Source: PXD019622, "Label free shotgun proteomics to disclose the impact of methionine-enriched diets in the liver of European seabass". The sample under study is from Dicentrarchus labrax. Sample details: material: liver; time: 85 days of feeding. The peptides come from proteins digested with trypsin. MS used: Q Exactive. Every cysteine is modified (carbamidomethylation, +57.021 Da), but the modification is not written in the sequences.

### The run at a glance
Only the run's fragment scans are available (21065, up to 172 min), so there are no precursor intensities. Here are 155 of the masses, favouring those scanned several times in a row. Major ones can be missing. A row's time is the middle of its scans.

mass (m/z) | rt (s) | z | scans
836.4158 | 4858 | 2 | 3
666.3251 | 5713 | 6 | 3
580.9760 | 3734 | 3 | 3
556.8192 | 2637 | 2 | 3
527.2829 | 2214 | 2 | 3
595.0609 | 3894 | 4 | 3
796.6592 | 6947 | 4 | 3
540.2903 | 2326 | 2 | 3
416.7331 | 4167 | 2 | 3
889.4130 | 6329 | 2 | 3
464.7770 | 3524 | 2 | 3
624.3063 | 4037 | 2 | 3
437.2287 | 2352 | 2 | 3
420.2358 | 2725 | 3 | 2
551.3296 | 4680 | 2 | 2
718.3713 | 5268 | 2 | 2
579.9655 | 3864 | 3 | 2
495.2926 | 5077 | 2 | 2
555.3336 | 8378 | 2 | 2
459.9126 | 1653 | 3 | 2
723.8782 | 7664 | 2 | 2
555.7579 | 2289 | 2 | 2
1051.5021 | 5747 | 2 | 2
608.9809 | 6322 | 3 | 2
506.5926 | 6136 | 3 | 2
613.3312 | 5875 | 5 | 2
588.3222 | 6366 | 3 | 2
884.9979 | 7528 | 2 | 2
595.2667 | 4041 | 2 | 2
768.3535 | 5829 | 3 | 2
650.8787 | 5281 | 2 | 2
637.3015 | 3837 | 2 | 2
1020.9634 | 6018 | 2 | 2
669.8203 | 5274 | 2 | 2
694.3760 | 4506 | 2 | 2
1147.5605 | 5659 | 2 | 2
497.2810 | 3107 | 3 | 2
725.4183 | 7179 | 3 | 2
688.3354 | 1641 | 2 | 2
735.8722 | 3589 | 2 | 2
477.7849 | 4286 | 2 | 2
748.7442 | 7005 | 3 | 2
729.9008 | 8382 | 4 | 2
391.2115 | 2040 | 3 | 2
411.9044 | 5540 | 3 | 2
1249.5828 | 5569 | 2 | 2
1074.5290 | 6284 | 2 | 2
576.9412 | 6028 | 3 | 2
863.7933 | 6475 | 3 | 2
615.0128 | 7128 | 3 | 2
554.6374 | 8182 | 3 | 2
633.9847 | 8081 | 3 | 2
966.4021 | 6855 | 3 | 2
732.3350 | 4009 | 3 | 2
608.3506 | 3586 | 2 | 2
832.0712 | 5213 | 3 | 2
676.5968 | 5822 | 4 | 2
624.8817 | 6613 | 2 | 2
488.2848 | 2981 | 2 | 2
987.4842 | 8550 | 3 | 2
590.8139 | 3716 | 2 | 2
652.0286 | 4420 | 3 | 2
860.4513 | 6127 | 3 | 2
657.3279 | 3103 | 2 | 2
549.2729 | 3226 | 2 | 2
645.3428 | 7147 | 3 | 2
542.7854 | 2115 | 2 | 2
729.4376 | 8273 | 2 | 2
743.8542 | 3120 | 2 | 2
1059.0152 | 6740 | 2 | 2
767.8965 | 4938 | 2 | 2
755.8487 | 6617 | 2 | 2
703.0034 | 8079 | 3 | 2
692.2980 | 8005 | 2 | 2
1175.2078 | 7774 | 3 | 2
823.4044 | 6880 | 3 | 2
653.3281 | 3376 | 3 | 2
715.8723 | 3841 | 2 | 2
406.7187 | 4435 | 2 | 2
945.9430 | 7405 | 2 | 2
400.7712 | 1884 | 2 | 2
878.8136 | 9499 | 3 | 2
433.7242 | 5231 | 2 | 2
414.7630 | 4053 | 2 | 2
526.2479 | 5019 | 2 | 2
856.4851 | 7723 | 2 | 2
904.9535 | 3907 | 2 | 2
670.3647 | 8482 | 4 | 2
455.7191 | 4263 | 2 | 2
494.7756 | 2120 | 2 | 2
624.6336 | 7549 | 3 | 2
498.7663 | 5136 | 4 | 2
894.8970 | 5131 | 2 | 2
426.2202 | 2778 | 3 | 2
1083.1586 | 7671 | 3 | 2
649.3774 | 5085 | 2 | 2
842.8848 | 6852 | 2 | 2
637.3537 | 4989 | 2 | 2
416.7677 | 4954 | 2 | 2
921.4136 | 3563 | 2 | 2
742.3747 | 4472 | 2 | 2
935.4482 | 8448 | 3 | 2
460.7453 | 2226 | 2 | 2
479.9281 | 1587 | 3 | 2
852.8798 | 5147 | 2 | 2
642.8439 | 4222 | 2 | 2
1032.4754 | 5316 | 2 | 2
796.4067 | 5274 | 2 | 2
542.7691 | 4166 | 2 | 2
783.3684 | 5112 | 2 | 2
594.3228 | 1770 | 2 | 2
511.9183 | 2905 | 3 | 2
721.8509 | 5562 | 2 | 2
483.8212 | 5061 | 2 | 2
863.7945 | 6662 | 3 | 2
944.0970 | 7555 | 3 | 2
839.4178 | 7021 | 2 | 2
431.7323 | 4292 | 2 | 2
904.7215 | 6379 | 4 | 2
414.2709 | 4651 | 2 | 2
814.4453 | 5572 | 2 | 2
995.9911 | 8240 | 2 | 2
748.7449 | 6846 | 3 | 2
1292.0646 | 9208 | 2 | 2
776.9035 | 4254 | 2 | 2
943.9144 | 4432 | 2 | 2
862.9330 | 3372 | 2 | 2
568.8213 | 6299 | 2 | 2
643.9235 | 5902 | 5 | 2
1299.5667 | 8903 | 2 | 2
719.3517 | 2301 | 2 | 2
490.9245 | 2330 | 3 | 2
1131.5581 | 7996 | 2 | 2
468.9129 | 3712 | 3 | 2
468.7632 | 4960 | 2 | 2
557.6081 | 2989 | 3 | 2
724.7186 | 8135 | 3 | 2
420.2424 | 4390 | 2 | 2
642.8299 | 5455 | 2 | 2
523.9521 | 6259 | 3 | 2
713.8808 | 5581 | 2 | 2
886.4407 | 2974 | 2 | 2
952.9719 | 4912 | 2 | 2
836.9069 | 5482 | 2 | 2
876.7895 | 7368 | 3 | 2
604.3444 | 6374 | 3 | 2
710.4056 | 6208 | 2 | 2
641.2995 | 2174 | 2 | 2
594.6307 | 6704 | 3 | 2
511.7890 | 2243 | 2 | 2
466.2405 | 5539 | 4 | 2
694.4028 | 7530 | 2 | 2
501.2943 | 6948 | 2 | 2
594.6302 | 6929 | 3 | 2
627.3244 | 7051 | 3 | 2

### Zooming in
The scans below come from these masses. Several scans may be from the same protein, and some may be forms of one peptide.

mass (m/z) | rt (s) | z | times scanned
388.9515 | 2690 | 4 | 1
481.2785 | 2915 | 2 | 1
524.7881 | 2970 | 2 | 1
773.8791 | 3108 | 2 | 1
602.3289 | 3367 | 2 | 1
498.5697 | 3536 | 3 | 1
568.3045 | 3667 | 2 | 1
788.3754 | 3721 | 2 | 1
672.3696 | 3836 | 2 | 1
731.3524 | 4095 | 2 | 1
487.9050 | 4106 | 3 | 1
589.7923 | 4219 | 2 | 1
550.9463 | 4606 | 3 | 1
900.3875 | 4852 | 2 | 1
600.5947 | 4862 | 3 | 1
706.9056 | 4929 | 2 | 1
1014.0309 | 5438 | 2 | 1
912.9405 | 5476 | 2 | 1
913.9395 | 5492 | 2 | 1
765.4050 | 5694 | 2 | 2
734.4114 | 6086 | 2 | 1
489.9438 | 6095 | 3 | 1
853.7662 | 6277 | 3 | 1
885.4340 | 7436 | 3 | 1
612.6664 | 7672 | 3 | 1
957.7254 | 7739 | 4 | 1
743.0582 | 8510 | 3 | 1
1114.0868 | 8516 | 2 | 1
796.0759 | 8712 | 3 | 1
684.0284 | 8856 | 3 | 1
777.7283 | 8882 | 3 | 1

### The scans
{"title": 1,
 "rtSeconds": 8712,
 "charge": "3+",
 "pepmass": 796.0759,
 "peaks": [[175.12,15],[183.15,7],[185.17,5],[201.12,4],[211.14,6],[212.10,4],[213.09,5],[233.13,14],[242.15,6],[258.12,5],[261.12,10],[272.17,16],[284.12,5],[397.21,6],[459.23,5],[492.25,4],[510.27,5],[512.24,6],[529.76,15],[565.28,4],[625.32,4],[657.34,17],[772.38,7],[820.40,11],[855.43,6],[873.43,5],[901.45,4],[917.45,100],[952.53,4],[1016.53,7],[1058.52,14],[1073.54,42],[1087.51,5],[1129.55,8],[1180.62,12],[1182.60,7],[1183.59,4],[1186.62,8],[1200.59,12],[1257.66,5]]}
Peak labels: 175.12 (y1), 183.15 (a2), 211.14 (b2), 213.09 (PD internal), 233.13 (PY-CO internal), 242.15 (AIG internal), 261.12 (PY internal), 284.12 (PDA internal), 397.21 (b4), 459.23 (y7++), 510.27 (y4), 512.24 (PDALD internal), 625.32 (b6), 657.34 (y5), 772.38 (b7), 820.40 (y6), 855.43 (b8-H2O), 873.43 (b8), 917.45 (y7), 1058.52 (b10), 1073.54 (y9), 1129.55 (b11), 1186.62 (y10), 1200.59 (b12), 1257.66 (y11)
Match: LPDALDFTQGAAIGVPYFTAYR
Confidence: 98%
Close rivals: -
From: Enoyl reductase (ER) domain-containing protein (cryz, A0A8P4GK09)

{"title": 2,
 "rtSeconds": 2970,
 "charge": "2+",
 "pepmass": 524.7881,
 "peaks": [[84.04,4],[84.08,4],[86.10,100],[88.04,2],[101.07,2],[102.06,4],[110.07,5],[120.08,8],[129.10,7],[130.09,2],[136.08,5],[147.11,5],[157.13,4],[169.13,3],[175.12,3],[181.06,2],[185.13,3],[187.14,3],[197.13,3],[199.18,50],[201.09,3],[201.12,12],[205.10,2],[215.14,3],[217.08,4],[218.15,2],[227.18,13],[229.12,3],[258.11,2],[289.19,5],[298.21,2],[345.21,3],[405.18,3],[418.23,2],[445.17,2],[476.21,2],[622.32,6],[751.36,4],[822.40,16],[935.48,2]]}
Peak labels: 84.04 (immonium E-H2O), 84.08 (immonium K-NH3), 86.10 (immonium L/I), 102.06 (immonium E), 120.08 (immonium F), 129.10 (y1-H2O), 130.09 (y1-NH3), 147.11 (y1), 157.13 (IA-CO internal), 185.13 (IA internal), 199.18 (a2), 201.09 (AE internal), 201.12 (y2-NH3), 205.10 (GF internal), 218.15 (y2), 227.18 (b2), 258.11 (AEG internal), 289.19 (y3), 298.21 (b3), 405.18 (AEGF internal), 418.23 (y4), 622.32 (y6), 751.36 (y7), 822.40 (y8), 935.48 (y9)
Match: IIAEGFEAAK
Confidence: 99%
Close rivals: -
From: T-complex protein 1 subunit zeta (cct6a, A0A8C4IQT0)

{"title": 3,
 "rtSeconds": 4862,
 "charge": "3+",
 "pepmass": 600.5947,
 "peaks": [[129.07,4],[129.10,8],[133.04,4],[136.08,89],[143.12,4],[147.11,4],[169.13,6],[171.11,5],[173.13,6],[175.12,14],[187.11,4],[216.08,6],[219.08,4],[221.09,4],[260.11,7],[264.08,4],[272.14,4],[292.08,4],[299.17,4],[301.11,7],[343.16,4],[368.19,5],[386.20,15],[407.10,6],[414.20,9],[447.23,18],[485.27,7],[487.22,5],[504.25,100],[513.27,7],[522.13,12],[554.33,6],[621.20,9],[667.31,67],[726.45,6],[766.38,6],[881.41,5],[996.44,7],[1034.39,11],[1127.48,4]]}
Peak labels: 129.07 (b2), 133.04 (immonium C(cam)), 136.08 (immonium Y), 143.12 (GI-CO internal), 171.11 (GI internal), 175.12 (y1), 221.09 (YG internal), 260.11 (VC internal), 264.08 (CM-CO internal), 272.14 (y2-NH3), 292.08 (CM internal), 301.11 (b4), 343.16 (GDGI internal), 386.20 (a5), 407.10 (CMD internal), 414.20 (b5), 447.23 (y4), 485.27 (a6), 487.22 (y5-NH3), 504.25 (y5), 513.27 (b6), 522.13 (CMDD internal), 667.31 (y6), 766.38 (y7), 881.41 (y8), 996.44 (y9), 1034.39 (b10), 1127.48 (y10)
Match: AGDGIVCMDDVYGGTNR
Confidence: 99%
Close rivals: -
From: Cystathionine gamma-lyase (cth, A0A8P4GIV2)

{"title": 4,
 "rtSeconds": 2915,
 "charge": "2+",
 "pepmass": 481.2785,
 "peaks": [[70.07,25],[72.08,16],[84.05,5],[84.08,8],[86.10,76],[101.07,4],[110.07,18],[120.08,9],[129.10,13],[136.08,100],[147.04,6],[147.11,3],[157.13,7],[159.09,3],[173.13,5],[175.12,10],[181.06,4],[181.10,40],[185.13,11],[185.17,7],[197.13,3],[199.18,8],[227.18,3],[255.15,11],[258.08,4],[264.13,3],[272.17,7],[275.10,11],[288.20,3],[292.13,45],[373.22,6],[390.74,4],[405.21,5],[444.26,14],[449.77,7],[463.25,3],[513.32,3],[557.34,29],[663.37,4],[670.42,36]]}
Peak labels: 70.07 (immonium P), 84.05 (immonium Q-NH3), 86.10 (immonium L/I), 101.07 (immonium Q), 136.08 (immonium Y), 157.13 (IA-CO internal), 175.12 (y1), 185.13 (IA internal), 199.18 (II-CO internal), 227.18 (II internal), 255.15 (y2-NH3), 264.13 (a2), 272.17 (y2), 275.10 (b2-NH3), 292.13 (b2), 373.22 (y3), 390.74 (y7-H2O++), 405.21 (b3), 444.26 (y4), 557.34 (y5), 670.42 (y6)
Match: YQIIATPR
Confidence: 99%
Close rivals: -
From: Cytochrome P450 2G1 (LOC127363091, A0A8C4ENN1)

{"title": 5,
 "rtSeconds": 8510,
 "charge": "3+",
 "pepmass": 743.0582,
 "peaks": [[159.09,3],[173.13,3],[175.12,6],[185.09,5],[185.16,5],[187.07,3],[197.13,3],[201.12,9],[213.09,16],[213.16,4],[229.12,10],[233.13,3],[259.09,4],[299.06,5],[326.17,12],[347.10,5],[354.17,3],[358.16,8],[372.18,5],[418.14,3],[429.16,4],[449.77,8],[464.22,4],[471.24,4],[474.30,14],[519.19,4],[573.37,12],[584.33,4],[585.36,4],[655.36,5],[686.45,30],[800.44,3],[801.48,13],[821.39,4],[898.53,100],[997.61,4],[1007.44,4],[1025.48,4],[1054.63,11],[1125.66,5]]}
Peak labels: 175.12 (y1), 185.09 (PD-CO internal), 185.16 (LV-CO internal), 187.07 (GE internal), 197.13 (VP internal), 201.12 (a2), 213.09 (PD internal), 213.16 (LV internal), 229.12 (b2), 259.09 (EE internal), 326.17 (PDL internal), 347.10 (CGE internal), 354.17 (EEL-H2O internal), 358.16 (b3), 372.18 (EEL internal), 418.14 (CGEA internal), 449.77 (y8++), 471.24 (b4), 474.30 (y4), 573.37 (y5), 584.33 (b5), 655.36 (b6), 686.45 (y6), 801.48 (y7), 898.53 (y8), 997.61 (y9), 1054.63 (y10), 1125.66 (y11)
Match: VEELLATCGEAGVPDLVSVLR
Confidence: 99%
Close rivals: -
From: Protein phosphatase 1B (ppm1bb, A0A8C4IED2)

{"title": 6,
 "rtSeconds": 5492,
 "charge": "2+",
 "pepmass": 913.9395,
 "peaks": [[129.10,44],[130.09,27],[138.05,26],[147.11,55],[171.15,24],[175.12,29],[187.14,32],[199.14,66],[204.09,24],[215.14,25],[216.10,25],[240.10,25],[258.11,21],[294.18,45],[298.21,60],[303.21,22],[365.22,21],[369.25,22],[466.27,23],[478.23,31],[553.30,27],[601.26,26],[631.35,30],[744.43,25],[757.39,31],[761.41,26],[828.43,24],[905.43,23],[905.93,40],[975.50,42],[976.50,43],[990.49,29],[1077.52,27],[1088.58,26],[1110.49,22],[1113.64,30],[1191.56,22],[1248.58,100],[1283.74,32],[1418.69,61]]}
Peak labels: 129.10 (y1-H2O), 130.09 (y1-NH3), 147.11 (y1), 240.10 (b2-H2O), 258.11 (b2), 294.18 (y2), 365.22 (y3), 466.27 (y4), 553.30 (y5), 757.39 (y7), 828.43 (y8), 905.43 (precursor-NH3++), 905.93 (precursor-NH3++ isotope), 975.50 (y9), 976.50 (y9 isotope), 1088.58 (y10), 1110.49 (b10-NH3)
Match: QEEQSHLFAGFSTAFK
Confidence: 99%
Close rivals: -
From: Cystathionine gamma-lyase (cth, A0A8P4GIV2)

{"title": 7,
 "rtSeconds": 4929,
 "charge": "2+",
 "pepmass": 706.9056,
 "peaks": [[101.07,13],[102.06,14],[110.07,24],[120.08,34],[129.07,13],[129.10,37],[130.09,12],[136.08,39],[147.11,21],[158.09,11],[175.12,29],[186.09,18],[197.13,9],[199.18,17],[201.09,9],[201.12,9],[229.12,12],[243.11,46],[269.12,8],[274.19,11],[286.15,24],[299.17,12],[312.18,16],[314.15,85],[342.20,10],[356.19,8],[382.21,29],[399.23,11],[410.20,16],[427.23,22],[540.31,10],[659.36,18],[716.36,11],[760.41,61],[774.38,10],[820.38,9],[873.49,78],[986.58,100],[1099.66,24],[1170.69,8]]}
Peak labels: 101.07 (a2), 110.07 (immonium H), 129.07 (b2), 136.08 (immonium Y), 158.09 (y1-NH3), 175.12 (y1), 186.09 (AN internal), 243.11 (b3), 286.15 (a4), 299.17 (NAI internal), 312.18 (y2), 314.15 (b4), 399.23 (a5), 410.20 (b5-NH3), 427.23 (b5), 540.31 (b6), 659.36 (y5), 760.41 (y6), 873.49 (y7), 986.58 (y8), 1099.66 (y9), 1170.69 (y10)
Match: GANAIIITYALHR
Confidence: 99%
Close rivals: -
From: Cytochrome P450 4V2 (LOC127354052, A0A8C4INV9)

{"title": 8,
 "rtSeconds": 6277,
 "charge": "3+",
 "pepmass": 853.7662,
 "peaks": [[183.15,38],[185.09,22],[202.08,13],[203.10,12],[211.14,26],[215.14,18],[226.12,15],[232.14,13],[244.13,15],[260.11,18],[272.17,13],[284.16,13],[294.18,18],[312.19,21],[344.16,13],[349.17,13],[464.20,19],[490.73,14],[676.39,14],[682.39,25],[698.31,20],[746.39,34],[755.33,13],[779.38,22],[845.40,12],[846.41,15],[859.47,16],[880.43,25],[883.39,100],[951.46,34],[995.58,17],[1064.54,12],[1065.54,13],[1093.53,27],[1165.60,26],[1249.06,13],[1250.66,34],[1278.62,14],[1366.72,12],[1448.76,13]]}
Peak labels: 183.15 (PI-CO internal), 185.09 (TT-H2O internal), 203.10 (TT internal), 211.14 (PI internal), 215.14 (IT internal), 226.12 (QP internal), 244.13 (DK internal), 260.11 (b2), 294.18 (PIT-H2O internal), 312.19 (PIT internal), 349.17 (y3), 464.20 (y4), 490.73 (b9++), 698.31 (b6), 755.33 (b7), 779.38 (y7), 880.43 (y8), 883.39 (b8), 951.46 (y9), 1064.54 (y10), 1065.54 (y10 isotope), 1093.53 (b10), 1165.60 (y11), 1448.76 (y14-H2O)
Match: MQMHGIGQPITTVTLATTTLDKDS
Confidence: 99%
Close rivals: -
From: GA-binding protein alpha chain (A0A8C4EBC7)

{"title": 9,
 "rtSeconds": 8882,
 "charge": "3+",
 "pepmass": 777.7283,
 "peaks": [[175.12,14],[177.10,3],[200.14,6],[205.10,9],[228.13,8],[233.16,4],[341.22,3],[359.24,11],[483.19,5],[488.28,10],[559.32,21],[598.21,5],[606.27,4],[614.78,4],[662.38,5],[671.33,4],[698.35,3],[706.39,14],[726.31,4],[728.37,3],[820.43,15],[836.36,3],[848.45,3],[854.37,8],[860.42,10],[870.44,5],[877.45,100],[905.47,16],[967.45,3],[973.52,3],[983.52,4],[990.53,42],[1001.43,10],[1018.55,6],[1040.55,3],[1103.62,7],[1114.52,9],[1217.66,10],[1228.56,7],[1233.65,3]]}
Peak labels: 175.12 (y1), 177.10 (a2), 200.14 (LN-CO internal), 205.10 (b2), 228.13 (LN internal), 341.22 (LNL internal), 359.24 (y3), 483.19 (b4), 488.28 (y4), 559.32 (y5), 598.21 (b5), 606.27 (b10-NH3++), 614.78 (b10++), 671.33 (b11++), 706.39 (y6), 726.31 (b6), 820.43 (y7), 836.36 (b7-H2O), 854.37 (b7), 860.42 (y8-NH3), 877.45 (y8), 973.52 (y9-NH3), 990.53 (y9), 1001.43 (b8), 1103.62 (y10), 1114.52 (b9), 1217.66 (y11), 1228.56 (b10)
Match: FGYDDKQFLNLLGNFAEALR
Confidence: 99%
Close rivals: -
From: Cytochrome P450 2G1 (LOC127363091, A0A8C4ENN1)
Looks chimeric with: QLTEMLPGILSQLGADSLSSLR, charge 3, m/z 777.09; its peaks: 662.38 (y6), 848.45 (y8), 905.47 (y9), 983.52 (b9), 1018.55 (y10), 1233.65 (y12)

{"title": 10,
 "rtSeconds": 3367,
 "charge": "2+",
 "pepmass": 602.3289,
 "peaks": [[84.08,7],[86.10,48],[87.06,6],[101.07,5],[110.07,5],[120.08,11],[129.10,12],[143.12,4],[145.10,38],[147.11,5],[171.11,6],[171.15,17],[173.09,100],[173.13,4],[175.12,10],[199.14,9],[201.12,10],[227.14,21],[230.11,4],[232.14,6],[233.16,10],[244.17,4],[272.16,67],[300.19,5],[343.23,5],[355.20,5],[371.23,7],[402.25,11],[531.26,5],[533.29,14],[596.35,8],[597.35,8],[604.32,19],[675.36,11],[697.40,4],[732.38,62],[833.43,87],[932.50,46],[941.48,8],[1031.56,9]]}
Peak labels: 84.08 (immonium K-NH3), 86.10 (immonium L/I), 101.07 (immonium Q), 120.08 (immonium F), 175.12 (y1), 232.14 (y2), 244.17 (a3), 272.16 (b3), 371.23 (LEK internal), 604.32 (y5), 675.36 (y6), 932.50 (y8)
Match: SALEKAFQPGR
Confidence: 45%
Close rivals: something unlisted (55%)
From: leucine--tRNA ligase (lars2, A0A8C4GIP8), if the peptide is right

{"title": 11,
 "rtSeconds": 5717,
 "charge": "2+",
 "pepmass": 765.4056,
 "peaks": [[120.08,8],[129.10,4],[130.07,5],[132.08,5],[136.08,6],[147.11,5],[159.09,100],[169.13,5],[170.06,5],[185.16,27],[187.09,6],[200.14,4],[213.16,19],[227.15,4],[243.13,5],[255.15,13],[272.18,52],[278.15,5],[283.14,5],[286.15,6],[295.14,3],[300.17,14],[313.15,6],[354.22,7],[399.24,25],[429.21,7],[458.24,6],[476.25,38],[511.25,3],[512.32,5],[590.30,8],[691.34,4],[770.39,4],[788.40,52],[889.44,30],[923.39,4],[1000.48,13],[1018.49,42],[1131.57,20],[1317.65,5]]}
Peak labels: 129.10 (y1-H2O), 147.11 (y1), 159.09 (immonium W), 185.16 (a2), 213.16 (b2), 243.13 (IE internal), 272.18 (WI-CO internal), 278.15 (y2), 286.15 (VW internal), 295.14 (PTN-H2O internal), 300.17 (WI internal), 313.15 (PTN internal), 399.24 (b3), 429.21 (WIE internal), 458.24 (y4-H2O), 476.25 (y4), 511.25 (PTNPT internal), 512.32 (b4), 590.30 (y5), 691.34 (y6), 770.39 (y7-H2O), 788.40 (y7), 889.44 (y8), 1000.48 (y9-H2O), 1018.49 (y9), 1131.57 (y10), 1317.65 (y11)
Match: LVWIETPTNPTMK
Confidence: 99%
Close rivals: -
From: Cystathionine gamma-lyase (cth, A0A8P4GIV2)

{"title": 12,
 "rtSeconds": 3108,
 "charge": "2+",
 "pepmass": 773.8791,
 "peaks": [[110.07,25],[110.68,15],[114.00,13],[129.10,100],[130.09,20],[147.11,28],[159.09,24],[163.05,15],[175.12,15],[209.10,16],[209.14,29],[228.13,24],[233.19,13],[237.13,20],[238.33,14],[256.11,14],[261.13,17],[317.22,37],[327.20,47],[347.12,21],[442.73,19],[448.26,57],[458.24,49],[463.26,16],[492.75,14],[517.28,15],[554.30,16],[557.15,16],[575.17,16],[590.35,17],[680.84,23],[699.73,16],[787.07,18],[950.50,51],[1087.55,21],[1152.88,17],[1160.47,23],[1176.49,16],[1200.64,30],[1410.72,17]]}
Peak labels: 110.07 (immonium H), 129.10 (y1-H2O), 130.09 (y1-NH3), 147.11 (y1), 159.09 (immonium W), 347.12 (b2), 590.35 (y5), 680.84 (y11++), 950.50 (y8), 1087.55 (y9), 1200.64 (y10)
Match: WCLHSICSDLKK
Confidence: 99%
Close rivals: -
From: Group XIIB secretory phospholipase A2-like protein (PLA2G12B, A0A172EAM2)

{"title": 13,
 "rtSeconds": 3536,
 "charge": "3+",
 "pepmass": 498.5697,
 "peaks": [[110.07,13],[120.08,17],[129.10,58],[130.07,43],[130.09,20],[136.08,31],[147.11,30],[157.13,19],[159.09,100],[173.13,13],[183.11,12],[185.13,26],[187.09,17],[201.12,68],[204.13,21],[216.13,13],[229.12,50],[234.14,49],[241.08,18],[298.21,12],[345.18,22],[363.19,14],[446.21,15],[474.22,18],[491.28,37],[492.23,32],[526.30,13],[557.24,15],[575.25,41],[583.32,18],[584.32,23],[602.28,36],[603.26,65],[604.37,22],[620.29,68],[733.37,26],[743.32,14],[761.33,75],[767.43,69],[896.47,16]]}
Peak labels: 129.10 (y1-H2O), 130.09 (y1-NH3), 147.11 (y1), 159.09 (immonium W), 216.13 (y2-H2O), 234.14 (y2), 345.18 (y3-H2O), 363.19 (y3), 446.21 (b4), 474.22 (y4-H2O), 492.23 (y4), 557.24 (b5-H2O), 575.25 (b5), 602.28 (y5-H2O), 603.26 (y5-NH3), 620.29 (y5), 733.37 (y6), 743.32 (b6-H2O), 761.33 (b6)
Match: KGMEEWIQEESK
Confidence: 99%
Close rivals: -
From: Cytochrome P450 2G1 (LOC127363091, A0A8C4ENN1)
Looks chimeric with: VEYLSSLGK, charge 2, m/z 498.27; its peaks: 204.13 (y2), 229.12 (b2), 491.28 (y5), 604.37 (y6), 767.43 (y7), 896.47 (y8)

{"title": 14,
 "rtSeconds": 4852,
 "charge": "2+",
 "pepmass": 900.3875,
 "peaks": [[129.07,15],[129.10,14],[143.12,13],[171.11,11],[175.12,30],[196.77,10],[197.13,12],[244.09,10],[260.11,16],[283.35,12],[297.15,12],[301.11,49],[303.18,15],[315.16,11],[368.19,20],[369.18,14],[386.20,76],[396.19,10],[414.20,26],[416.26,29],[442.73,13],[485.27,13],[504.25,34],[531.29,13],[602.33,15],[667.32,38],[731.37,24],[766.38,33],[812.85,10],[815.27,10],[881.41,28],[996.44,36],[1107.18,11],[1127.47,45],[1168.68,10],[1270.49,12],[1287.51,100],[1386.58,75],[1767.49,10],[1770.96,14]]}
Same neutral mass as scan 3, in a different charge state and at about the same time. The peaks in common include that scan's b5, y1, y5, y6, y7, y8, y9 and y10.
Peak labels: 129.07 (b2), 143.12 (GI-CO internal), 171.11 (GI internal), 175.12 (y1), 244.09 (b3), 260.11 (VC internal), 301.11 (b4), 386.20 (a5), 396.19 (b5-H2O), 414.20 (b5), 504.25 (y5), 667.32 (y6), 766.38 (y7), 881.41 (y8), 996.44 (y9), 1127.47 (y10), 1270.49 (y11-NH3), 1287.51 (y11), 1386.58 (y12)
Match: AGDGIVCMDDVYGGTNR
Confidence: 99%
Close rivals: -
From: Cystathionine gamma-lyase (cth, A0A8P4GIV2)

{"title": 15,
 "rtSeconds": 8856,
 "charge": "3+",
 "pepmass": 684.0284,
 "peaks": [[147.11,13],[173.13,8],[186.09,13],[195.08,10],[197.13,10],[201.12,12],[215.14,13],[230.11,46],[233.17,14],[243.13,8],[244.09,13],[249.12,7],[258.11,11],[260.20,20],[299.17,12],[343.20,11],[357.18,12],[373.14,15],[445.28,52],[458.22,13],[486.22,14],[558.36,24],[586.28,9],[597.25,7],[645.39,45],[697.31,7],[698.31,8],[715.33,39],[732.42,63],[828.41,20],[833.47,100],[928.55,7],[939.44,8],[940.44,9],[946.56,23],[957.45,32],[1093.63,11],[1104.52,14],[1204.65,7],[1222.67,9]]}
Peak labels: 147.11 (y1), 173.13 (SI-CO internal), 186.09 (GQ internal), 197.13 (LT-H2O internal), 201.12 (SI internal), 215.14 (LT internal), 230.11 (b2), 243.13 (EI internal), 244.09 (DQ internal), 258.11 (QE internal), 260.20 (y2), 299.17 (IGQ internal), 343.20 (b3), 357.18 (QLD internal), 373.14 (DQE internal), 445.28 (y4), 458.22 (b4), 486.22 (LDQE internal), 558.36 (y5), 586.28 (b5), 645.39 (y6), 697.31 (b6-H2O), 715.33 (b6), 732.42 (y7), 828.41 (b7), 833.47 (y8), 928.55 (y9-H2O), 939.44 (b8-H2O), 940.44 (b8-H2O isotope), 946.56 (y9), 957.45 (b8), 1093.63 (y10), 1104.52 (b9), 1204.65 (y11-H2O), 1222.67 (y11)
Match: TQLDQEIEFLTSSIGQLK
Confidence: 99%
Close rivals: -
From: Prefoldin 5 (A0A8P4GFZ6)

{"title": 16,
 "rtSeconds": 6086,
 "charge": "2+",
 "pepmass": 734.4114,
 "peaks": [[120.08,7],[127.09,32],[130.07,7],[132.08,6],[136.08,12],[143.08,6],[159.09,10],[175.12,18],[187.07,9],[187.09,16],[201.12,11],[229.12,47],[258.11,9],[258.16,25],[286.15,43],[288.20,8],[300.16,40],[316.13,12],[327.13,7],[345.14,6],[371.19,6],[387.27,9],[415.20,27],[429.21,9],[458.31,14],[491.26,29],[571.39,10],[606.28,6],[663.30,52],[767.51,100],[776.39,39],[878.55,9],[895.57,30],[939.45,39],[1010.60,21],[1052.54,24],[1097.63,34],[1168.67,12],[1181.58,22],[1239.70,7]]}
Peak labels: 143.08 (AA internal), 175.12 (y1), 187.07 (DA internal), 201.12 (a2), 229.12 (b2), 258.11 (DAA internal), 288.20 (y2), 300.16 (b3), 345.14 (DAAS internal), 371.19 (b4), 387.27 (y3), 458.31 (y4), 571.39 (y5), 767.51 (y7), 878.55 (y8-NH3), 895.57 (y8), 1010.60 (y9), 1097.63 (y10), 1168.67 (y11), 1239.70 (y12)
Match: IDAASDQPVLAVLR
Confidence: 99%
Close rivals: -
From: long-chain-fatty-acid--CoA ligase (A0A8P4GLC7)
Looks chimeric with: VWELYIGDTQSR, charge 2, m/z 733.87; its peaks: 286.15 (b2), 415.20 (b3), 491.26 (y4), 606.28 (y5), 663.30 (y6), 776.39 (y7), 939.45 (y8), 1052.54 (y9), 1181.58 (y10)

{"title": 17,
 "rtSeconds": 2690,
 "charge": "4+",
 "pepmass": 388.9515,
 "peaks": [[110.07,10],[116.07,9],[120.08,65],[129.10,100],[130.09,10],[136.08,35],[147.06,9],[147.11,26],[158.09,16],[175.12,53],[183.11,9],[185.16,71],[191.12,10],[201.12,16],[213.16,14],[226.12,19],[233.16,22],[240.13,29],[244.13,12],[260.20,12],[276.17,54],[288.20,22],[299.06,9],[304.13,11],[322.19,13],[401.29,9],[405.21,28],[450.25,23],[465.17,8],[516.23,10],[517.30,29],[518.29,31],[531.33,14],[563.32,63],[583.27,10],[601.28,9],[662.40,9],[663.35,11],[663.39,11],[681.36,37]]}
Peak labels: 136.08 (immonium Y), 158.09 (y1-NH3), 175.12 (y1), 240.13 (b2-H2O), 276.17 (y2), 405.21 (y3), 516.23 (b4), 518.29 (y4), 663.35 (y5-H2O), 681.36 (y5)
Match: KEEELDKYLETR
Confidence: 99%
Close rivals: -
From: Protein phosphatase 1B (ppm1bb, A0A8C4IED2)

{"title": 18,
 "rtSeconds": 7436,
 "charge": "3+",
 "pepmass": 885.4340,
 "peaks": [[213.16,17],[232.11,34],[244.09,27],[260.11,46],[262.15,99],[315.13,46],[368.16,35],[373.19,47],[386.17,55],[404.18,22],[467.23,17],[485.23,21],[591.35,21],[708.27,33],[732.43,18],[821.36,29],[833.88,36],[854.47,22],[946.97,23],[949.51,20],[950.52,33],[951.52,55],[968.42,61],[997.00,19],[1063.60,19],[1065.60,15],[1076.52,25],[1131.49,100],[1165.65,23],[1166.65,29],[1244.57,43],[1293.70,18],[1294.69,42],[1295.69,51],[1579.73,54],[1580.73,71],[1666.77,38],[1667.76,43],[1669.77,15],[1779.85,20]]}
Peak labels: 213.16 (VL internal), 232.11 (VC-CO internal), 260.11 (VC internal), 262.15 (y2), 315.13 (b4-H2O), 373.19 (CVL internal), 386.17 (b5-H2O), 404.18 (b5), 485.23 (b6-H2O), 708.27 (y6), 821.36 (y7), 833.88 (y14++), 946.97 (y16++), 968.42 (y8), 1076.52 (y18++), 1131.49 (y9), 1244.57 (y10), 1579.73 (y13), 1580.73 (y13 isotope), 1666.77 (y14), 1779.85 (y15)
Match: SGSTAVCVLLSPTHLYFINCGDSR
Confidence: 90%
Close rivals: -
From: Protein phosphatase 1B (ppm1bb, A0A8C4IED2)

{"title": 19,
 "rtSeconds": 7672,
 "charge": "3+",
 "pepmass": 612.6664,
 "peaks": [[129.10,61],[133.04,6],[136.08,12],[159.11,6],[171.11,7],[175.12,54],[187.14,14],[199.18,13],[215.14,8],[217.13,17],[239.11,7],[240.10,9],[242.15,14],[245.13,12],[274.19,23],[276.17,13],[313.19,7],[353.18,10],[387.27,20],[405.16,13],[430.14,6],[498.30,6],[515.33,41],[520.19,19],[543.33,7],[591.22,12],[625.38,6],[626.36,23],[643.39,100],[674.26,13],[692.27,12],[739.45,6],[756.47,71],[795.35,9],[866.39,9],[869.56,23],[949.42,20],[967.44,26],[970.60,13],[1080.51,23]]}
Peak labels: 133.04 (immonium C(cam)), 175.12 (y1), 187.14 (TL-CO internal), 215.14 (TL internal), 217.13 (FP-CO internal), 242.15 (LQ internal), 245.13 (FP internal), 274.19 (y2), 276.17 (b2), 387.27 (y3), 405.16 (PFC internal), 498.30 (y4-NH3), 515.33 (y4), 520.19 (PFCD internal), 591.22 (PFCDA internal), 626.36 (y5-NH3), 643.39 (y5), 692.27 (PFCDAT internal), 739.45 (y6-NH3), 756.47 (y6), 795.35 (b6), 866.39 (b7), 869.56 (y7), 949.42 (b8-H2O), 967.44 (b8), 970.60 (y8), 1080.51 (b9)
Match: KFPFCDATLLQQLVR
Confidence: 99%
Close rivals: -
From: Ankyrin repeat and MYND domain containing 2a (ankmy2a, A0A8P4GS51)

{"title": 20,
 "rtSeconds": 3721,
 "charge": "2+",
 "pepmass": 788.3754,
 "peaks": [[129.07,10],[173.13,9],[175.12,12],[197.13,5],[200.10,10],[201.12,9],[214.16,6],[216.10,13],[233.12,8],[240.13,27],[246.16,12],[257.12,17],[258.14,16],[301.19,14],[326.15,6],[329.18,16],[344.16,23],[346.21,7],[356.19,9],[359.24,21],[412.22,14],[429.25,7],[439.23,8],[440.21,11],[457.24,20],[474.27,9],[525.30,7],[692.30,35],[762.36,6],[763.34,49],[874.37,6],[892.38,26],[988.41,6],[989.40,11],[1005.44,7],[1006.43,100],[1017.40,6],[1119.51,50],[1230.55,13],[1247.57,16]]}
Peak labels: nothing assigned
Match: unknown

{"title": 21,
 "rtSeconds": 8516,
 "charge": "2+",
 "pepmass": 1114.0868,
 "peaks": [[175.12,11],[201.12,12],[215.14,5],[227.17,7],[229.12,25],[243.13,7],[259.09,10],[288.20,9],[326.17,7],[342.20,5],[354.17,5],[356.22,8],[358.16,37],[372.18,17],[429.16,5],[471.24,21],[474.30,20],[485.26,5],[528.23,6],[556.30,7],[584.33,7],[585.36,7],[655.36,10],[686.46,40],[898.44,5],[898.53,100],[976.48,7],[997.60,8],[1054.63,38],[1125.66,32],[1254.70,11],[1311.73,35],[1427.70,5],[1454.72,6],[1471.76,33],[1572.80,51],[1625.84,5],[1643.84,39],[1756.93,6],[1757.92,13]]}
Same neutral mass as scan 5, in a different charge state and at about the same time. Recurring here: that scan's b6, y1, y4, y6, y8, y9, y10 and y11.
Peak labels: 175.12 (y1), 201.12 (a2), 215.14 (EL-CO internal), 227.17 (LL internal), 229.12 (b2), 243.13 (EL internal), 259.09 (EE internal), 288.20 (y2), 326.17 (PDL internal), 354.17 (EEL-H2O internal), 356.22 (ELL internal), 358.16 (b3), 372.18 (EEL internal), 471.24 (b4), 474.30 (y4), 485.26 (EELL internal), 584.33 (b5), 655.36 (b6), 686.46 (y6), 898.53 (y8), 997.60 (y9), 1054.63 (y10), 1125.66 (y11), 1254.70 (y12), 1311.73 (y13), 1454.72 (y14-NH3), 1471.76 (y14), 1572.80 (y15), 1625.84 (y16-H2O), 1643.84 (y16), 1756.93 (y17)
Match: VEELLATCGEAGVPDLVSVLR
Confidence: 99%
Close rivals: -
From: Protein phosphatase 1B (ppm1bb, A0A8C4IED2)

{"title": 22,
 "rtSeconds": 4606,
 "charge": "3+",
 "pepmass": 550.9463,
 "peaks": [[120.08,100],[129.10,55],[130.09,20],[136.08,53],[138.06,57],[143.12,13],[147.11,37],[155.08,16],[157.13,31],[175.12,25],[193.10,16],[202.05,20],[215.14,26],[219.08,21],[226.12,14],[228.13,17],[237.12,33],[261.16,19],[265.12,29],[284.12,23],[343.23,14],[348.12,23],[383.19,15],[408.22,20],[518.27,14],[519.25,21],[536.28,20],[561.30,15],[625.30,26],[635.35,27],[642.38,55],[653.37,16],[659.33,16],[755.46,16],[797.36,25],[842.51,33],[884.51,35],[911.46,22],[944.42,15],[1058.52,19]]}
Peak labels: nothing assigned
Match: unknown

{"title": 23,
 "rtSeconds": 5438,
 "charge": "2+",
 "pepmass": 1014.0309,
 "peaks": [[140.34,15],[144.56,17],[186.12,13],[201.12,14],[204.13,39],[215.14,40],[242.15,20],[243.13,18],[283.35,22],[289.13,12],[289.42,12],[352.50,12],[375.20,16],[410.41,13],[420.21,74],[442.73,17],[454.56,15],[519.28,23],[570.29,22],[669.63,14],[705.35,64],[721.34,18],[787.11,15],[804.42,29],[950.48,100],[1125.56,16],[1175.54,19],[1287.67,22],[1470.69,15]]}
Peak labels: 186.12 (y2-H2O), 204.13 (y2), 215.14 (a2), 242.15 (IQ internal), 243.13 (b2), 420.21 (y4), 519.28 (y5), 705.35 (y6), 804.42 (y7), 1287.67 (y11)
Match: EIIQQQQNQLVWVSEGK
Confidence: 90%
Close rivals: -
From: Zona occludens protein 1 (tjp1a, A0A8C4HU27)

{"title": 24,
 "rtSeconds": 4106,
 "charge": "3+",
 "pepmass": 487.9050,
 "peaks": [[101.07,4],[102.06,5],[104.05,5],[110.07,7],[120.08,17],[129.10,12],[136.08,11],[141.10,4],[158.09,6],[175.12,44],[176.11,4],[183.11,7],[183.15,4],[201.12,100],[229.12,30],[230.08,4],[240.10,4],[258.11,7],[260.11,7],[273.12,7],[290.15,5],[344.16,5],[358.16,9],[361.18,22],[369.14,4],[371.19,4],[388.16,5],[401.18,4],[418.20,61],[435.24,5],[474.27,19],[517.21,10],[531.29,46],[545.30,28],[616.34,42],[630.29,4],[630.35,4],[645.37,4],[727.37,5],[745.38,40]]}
Peak labels: 101.07 (immonium Q), 102.06 (immonium E), 104.05 (immonium M), 158.09 (y1-NH3), 175.12 (y1), 260.11 (b2), 273.12 (y2-NH3), 290.15 (y2), 344.16 (y3-NH3), 361.18 (y3), 371.19 (QEI internal), 388.16 (b3), 401.18 (y4-NH3), 418.20 (y4), 517.21 (b4), 531.29 (y5), 630.29 (b5), 630.35 (y6)
Match: MQQEIDSVIGADR
Confidence: 98%
Close rivals: -
From: Cytochrome P450 2G1 (LOC127363091, A0A8C4ENN1)
Looks chimeric with: DLEAALADR, charge 2, m/z 487.25; its peaks: 229.12 (b2), 358.16 (b3), 474.27 (y4), 545.30 (y5), 616.34 (y6), 745.38 (y7)

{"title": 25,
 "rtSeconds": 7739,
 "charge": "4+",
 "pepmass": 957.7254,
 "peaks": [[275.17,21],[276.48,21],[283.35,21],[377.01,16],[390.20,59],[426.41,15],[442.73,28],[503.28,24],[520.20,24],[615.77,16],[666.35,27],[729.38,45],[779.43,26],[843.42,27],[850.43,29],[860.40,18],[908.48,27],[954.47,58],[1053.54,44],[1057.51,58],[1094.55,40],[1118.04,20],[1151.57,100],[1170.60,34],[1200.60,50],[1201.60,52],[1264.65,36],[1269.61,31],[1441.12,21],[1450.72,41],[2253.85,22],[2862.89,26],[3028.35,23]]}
Peak labels: nothing assigned
Match: no confident match

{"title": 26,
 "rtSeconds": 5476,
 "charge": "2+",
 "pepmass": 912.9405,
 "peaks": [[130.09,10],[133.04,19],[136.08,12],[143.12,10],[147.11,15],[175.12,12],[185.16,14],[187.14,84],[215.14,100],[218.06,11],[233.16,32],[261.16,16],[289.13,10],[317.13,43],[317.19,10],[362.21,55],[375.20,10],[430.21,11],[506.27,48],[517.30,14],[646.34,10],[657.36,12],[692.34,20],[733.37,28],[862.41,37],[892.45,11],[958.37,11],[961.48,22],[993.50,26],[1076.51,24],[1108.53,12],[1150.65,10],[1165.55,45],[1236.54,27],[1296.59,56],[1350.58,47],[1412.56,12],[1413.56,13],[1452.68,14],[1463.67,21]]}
Peak labels: 133.04 (immonium C(cam)), 136.08 (immonium Y), 175.12 (y1), 185.16 (a2), 317.13 (CGV internal), 430.21 (b4), 506.27 (y4), 692.34 (y6), 892.45 (y8), 993.50 (y9), 1108.53 (y10), 1165.55 (y11), 1296.59 (y12), 1452.68 (y14)
Match: VLCGVMGDTSLGEPYAR
Confidence: 90%
Close rivals: -
From: Serine protease 59, putative (prss59, A0A8C4GZ37)

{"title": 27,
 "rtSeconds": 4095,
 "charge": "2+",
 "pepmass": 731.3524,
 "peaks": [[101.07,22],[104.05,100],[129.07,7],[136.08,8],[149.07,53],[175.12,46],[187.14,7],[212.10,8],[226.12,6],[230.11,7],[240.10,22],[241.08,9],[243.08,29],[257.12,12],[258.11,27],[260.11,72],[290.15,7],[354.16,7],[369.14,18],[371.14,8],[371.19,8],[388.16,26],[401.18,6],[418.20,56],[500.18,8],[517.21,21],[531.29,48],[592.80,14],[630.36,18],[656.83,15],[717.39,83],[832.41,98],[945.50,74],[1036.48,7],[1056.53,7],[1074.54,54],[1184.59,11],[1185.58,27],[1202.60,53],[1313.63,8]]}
The same neutral mass as scan 24, in a different charge state and at about the same time. Recurring here: scan 24's b2, b3, b4, y1, y2, y4, y5 and y6.
Peak labels: 101.07 (immonium Q), 104.05 (immonium M), 129.07 (GA internal), 175.12 (y1), 230.11 (QE-CO internal), 240.10 (QE-H2O internal), 243.08 (b2-NH3), 257.12 (QQ internal), 258.11 (QE internal), 260.11 (b2), 290.15 (y2), 371.14 (b3-NH3), 371.19 (QEI internal), 388.16 (b3), 401.18 (y4-NH3), 418.20 (y4), 500.18 (b4-NH3), 517.21 (b4), 531.29 (y5), 592.80 (y11-H2O++), 630.36 (y6), 656.83 (y12-H2O++), 717.39 (y7), 832.41 (y8), 945.50 (y9), 1056.53 (y10-H2O), 1074.54 (y10), 1184.59 (y11-H2O), 1185.58 (y11-NH3), 1202.60 (y11), 1313.63 (y12-NH3)
Match: MQQEIDSVIGADR
Confidence: 99%
Close rivals: -
From: Cytochrome P450 2G1 (LOC127363091, A0A8C4ENN1)

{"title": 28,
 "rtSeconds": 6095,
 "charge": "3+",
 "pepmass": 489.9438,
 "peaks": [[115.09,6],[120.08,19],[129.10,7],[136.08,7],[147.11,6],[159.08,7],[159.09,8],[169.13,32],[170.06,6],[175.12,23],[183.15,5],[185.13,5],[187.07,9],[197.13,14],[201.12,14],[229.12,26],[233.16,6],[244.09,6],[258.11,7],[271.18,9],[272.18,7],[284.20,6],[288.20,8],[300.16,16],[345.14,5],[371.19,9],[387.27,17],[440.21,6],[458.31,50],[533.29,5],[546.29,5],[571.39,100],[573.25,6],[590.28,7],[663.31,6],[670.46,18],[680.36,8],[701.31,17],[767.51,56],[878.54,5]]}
The same neutral mass as scan 16, at another charge and at about the same time. Recurring here: that scan's b3, b4, y1, y2, y3, y4, y5 and y7.
Peak labels: 159.08 (AS internal), 169.13 (PV-CO internal), 175.12 (y1), 185.13 (LA internal), 187.07 (DA internal), 197.13 (PV internal), 201.12 (a2), 229.12 (b2), 244.09 (DQ internal), 258.11 (DAA internal), 271.18 (y2-NH3), 284.20 (VLA internal), 288.20 (y2), 300.16 (b3), 345.14 (DAAS internal), 371.19 (b4), 387.27 (y3), 440.21 (b5-H2O), 458.31 (y4), 571.39 (y5), 573.25 (b6), 670.46 (y6), 701.31 (b7), 767.51 (y7), 878.54 (y8-NH3)
Match: IDAASDQPVLAVLR
Confidence: 99%
Close rivals: -
From: long-chain-fatty-acid--CoA ligase (A0A8P4GLC7)

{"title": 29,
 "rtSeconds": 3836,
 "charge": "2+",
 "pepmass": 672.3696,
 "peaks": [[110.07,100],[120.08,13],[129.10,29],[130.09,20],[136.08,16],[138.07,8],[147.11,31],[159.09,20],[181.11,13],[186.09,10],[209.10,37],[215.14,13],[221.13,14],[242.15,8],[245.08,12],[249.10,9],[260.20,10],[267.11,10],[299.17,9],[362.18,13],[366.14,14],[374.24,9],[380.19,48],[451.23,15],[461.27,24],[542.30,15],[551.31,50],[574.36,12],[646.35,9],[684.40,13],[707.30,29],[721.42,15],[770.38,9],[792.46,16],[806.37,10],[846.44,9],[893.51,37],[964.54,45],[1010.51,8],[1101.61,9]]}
Peak labels: 110.07 (immonium H), 120.08 (immonium F), 129.10 (y1-H2O), 130.09 (y1-NH3), 147.11 (y1), 181.11 (HA-CO internal), 209.10 (HA internal), 215.14 (a2), 249.10 (EH-H2O internal), 260.20 (y2), 267.11 (EH internal), 362.18 (b3-H2O), 374.24 (y3), 380.19 (b3), 451.23 (b4), 461.27 (y4), 542.30 (y10-H2O++), 551.31 (y10++), 574.36 (y5), 721.42 (y6), 770.38 (b7), 792.46 (y7), 893.51 (y8), 964.54 (y9), 1101.61 (y10)
Match: LEHATAFLSNLK
Confidence: 99%
Close rivals: -
From: Cystathionine gamma-lyase (cth, A0A8P4GIV2)

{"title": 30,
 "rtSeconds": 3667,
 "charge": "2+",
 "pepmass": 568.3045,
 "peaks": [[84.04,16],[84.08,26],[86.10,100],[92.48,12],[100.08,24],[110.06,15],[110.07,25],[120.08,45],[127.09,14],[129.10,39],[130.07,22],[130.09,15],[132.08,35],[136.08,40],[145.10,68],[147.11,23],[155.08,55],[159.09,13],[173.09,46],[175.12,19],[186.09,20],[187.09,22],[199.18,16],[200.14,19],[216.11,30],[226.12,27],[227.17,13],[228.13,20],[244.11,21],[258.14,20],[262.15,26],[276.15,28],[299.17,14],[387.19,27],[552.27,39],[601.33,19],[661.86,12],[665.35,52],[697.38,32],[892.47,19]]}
Peak labels: 84.04 (immonium E-H2O), 84.08 (immonium K-NH3), 86.10 (immonium L/I), 120.08 (immonium F), 129.10 (y1-H2O), 130.09 (y1-NH3), 145.10 (a2), 147.11 (y1), 155.08 (b2-H2O), 173.09 (b2), 186.09 (AN internal), 199.18 (II-CO internal), 200.14 (NI-CO internal), 226.12 (b3-H2O), 227.17 (II internal), 228.13 (NI internal), 258.14 (y2-H2O), 276.15 (y2), 299.17 (ANI internal), 387.19 (y3-H2O), 552.27 (y4), 665.35 (y5), 892.47 (y7)
Match: ATANIIFEEK
Confidence: 99%
Close rivals: -
From: Receptor expression-enhancing protein (reep5, A0A8C4NXY8)

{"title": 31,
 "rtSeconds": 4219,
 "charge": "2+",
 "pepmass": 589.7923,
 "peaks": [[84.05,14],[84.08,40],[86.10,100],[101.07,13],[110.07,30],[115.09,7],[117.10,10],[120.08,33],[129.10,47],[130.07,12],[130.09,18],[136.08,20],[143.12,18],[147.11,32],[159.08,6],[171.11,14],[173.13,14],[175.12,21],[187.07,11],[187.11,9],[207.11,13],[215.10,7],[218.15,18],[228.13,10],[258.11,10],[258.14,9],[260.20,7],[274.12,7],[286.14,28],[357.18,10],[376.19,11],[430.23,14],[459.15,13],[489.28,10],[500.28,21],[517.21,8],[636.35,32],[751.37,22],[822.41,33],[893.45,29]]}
Peak labels: 86.10 (immonium L/I), 120.08 (immonium F), 143.12 (VA-CO internal), 159.08 (a2), 171.11 (VA internal), 175.12 (y1), 187.07 (b2), 187.11 (DV-CO internal), 215.10 (DV internal), 228.13 (IN internal), 258.11 (AAD internal), 258.14 (a3), 286.14 (b3), 357.18 (b4), 376.19 (y3), 489.28 (y4), 636.35 (y5), 751.37 (y6), 822.41 (y7), 893.45 (y8)
Match: ADVAADFINSR
Confidence: 99%
Close rivals: -
From: NEDD8-activating enzyme E1 catalytic subunit (LOC127377636, A0A8C4H059)

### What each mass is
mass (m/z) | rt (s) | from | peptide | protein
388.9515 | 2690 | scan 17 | KEEELDKYLETR | ppm1bb
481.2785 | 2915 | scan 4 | YQIIATPR | Cytochrome P450 2G1 (A0A8C4ENN1)
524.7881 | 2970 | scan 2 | IIAEGFEAAK | cct6a
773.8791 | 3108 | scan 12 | WCLHSICSDLKK | PLA2G12B
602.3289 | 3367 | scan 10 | SALEKAFQPGR (only a guess) | lars2, if the peptide is right
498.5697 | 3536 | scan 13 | KGMEEWIQEESK | Cytochrome P450 2G1 (A0A8C4ENN1)
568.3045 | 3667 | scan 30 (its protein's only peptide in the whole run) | ATANIIFEEK | reep5 (rests on one peptide)
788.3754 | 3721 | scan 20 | unassigned | -
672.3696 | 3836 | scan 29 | LEHATAFLSNLK | cth
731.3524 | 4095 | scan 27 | MQQEIDSVIGADR | Cytochrome P450 2G1 (A0A8C4ENN1)
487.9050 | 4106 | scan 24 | MQQEIDSVIGADR | Cytochrome P450 2G1 (A0A8C4ENN1)
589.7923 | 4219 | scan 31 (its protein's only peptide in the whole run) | ADVAADFINSR | NEDD8-activating enzyme E1 catalytic subunit (A0A8C4H059) (rests on one peptide)
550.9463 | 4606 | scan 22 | unassigned | -
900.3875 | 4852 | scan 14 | AGDGIVCMDDVYGGTNR | cth
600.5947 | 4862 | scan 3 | AGDGIVCMDDVYGGTNR | cth
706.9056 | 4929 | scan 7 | GANAIIITYALHR | Cytochrome P450 4V2 (A0A8C4INV9)
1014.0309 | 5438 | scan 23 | EIIQQQQNQLVWVSEGK | tjp1a
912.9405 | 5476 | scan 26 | VLCGVMGDTSLGEPYAR | prss59
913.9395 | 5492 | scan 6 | QEEQSHLFAGFSTAFK | cth
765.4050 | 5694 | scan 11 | LVWIETPTNPTMK | cth
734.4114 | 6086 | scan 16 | IDAASDQPVLAVLR | long-chain-fatty-acid--CoA ligase (A0A8P4GLC7)
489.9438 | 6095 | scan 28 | IDAASDQPVLAVLR | long-chain-fatty-acid--CoA ligase (A0A8P4GLC7)
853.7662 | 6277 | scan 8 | MQMHGIGQPITTVTLATTTLDKDS | GA-binding protein alpha chain (A0A8C4EBC7)
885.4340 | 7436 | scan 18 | SGSTAVCVLLSPTHLYFINCGDSR | ppm1bb
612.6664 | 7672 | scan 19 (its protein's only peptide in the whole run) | KFPFCDATLLQQLVR | ankmy2a (rests on one peptide)
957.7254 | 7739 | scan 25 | unassigned | -
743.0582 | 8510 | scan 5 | VEELLATCGEAGVPDLVSVLR | ppm1bb
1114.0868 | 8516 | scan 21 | VEELLATCGEAGVPDLVSVLR | ppm1bb
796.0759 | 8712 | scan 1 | LPDALDFTQGAAIGVPYFTAYR | cryz
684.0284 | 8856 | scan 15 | TQLDQEIEFLTSSIGQLK | Prefoldin 5 (A0A8P4GFZ6)
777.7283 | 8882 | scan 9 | FGYDDKQFLNLLGNFAEALR | Cytochrome P450 2G1 (A0A8C4ENN1)

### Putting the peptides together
- Scans 3, 6, 11, 14 and 29: 4 peptides of Cystathionine gamma-lyase (cth, A0A8P4GIV2). These scans cover residues 7-22, 109-125, 159-171 and 329-340 of its 409 residues.
- Scans 4, 9, 13, 24 and 27: 4 peptides of Cytochrome P450 2G1 (LOC127363091, A0A8C4ENN1). These scans cover residues 138-149, 189-208, 325-337 and 485-492 of its 492 residues.
- Scans 5, 17, 18 and 21: 3 peptides of Protein phosphatase 1B (ppm1bb, A0A8C4IED2). These scans cover residues 124-147 and 303-335 of its 484 residues.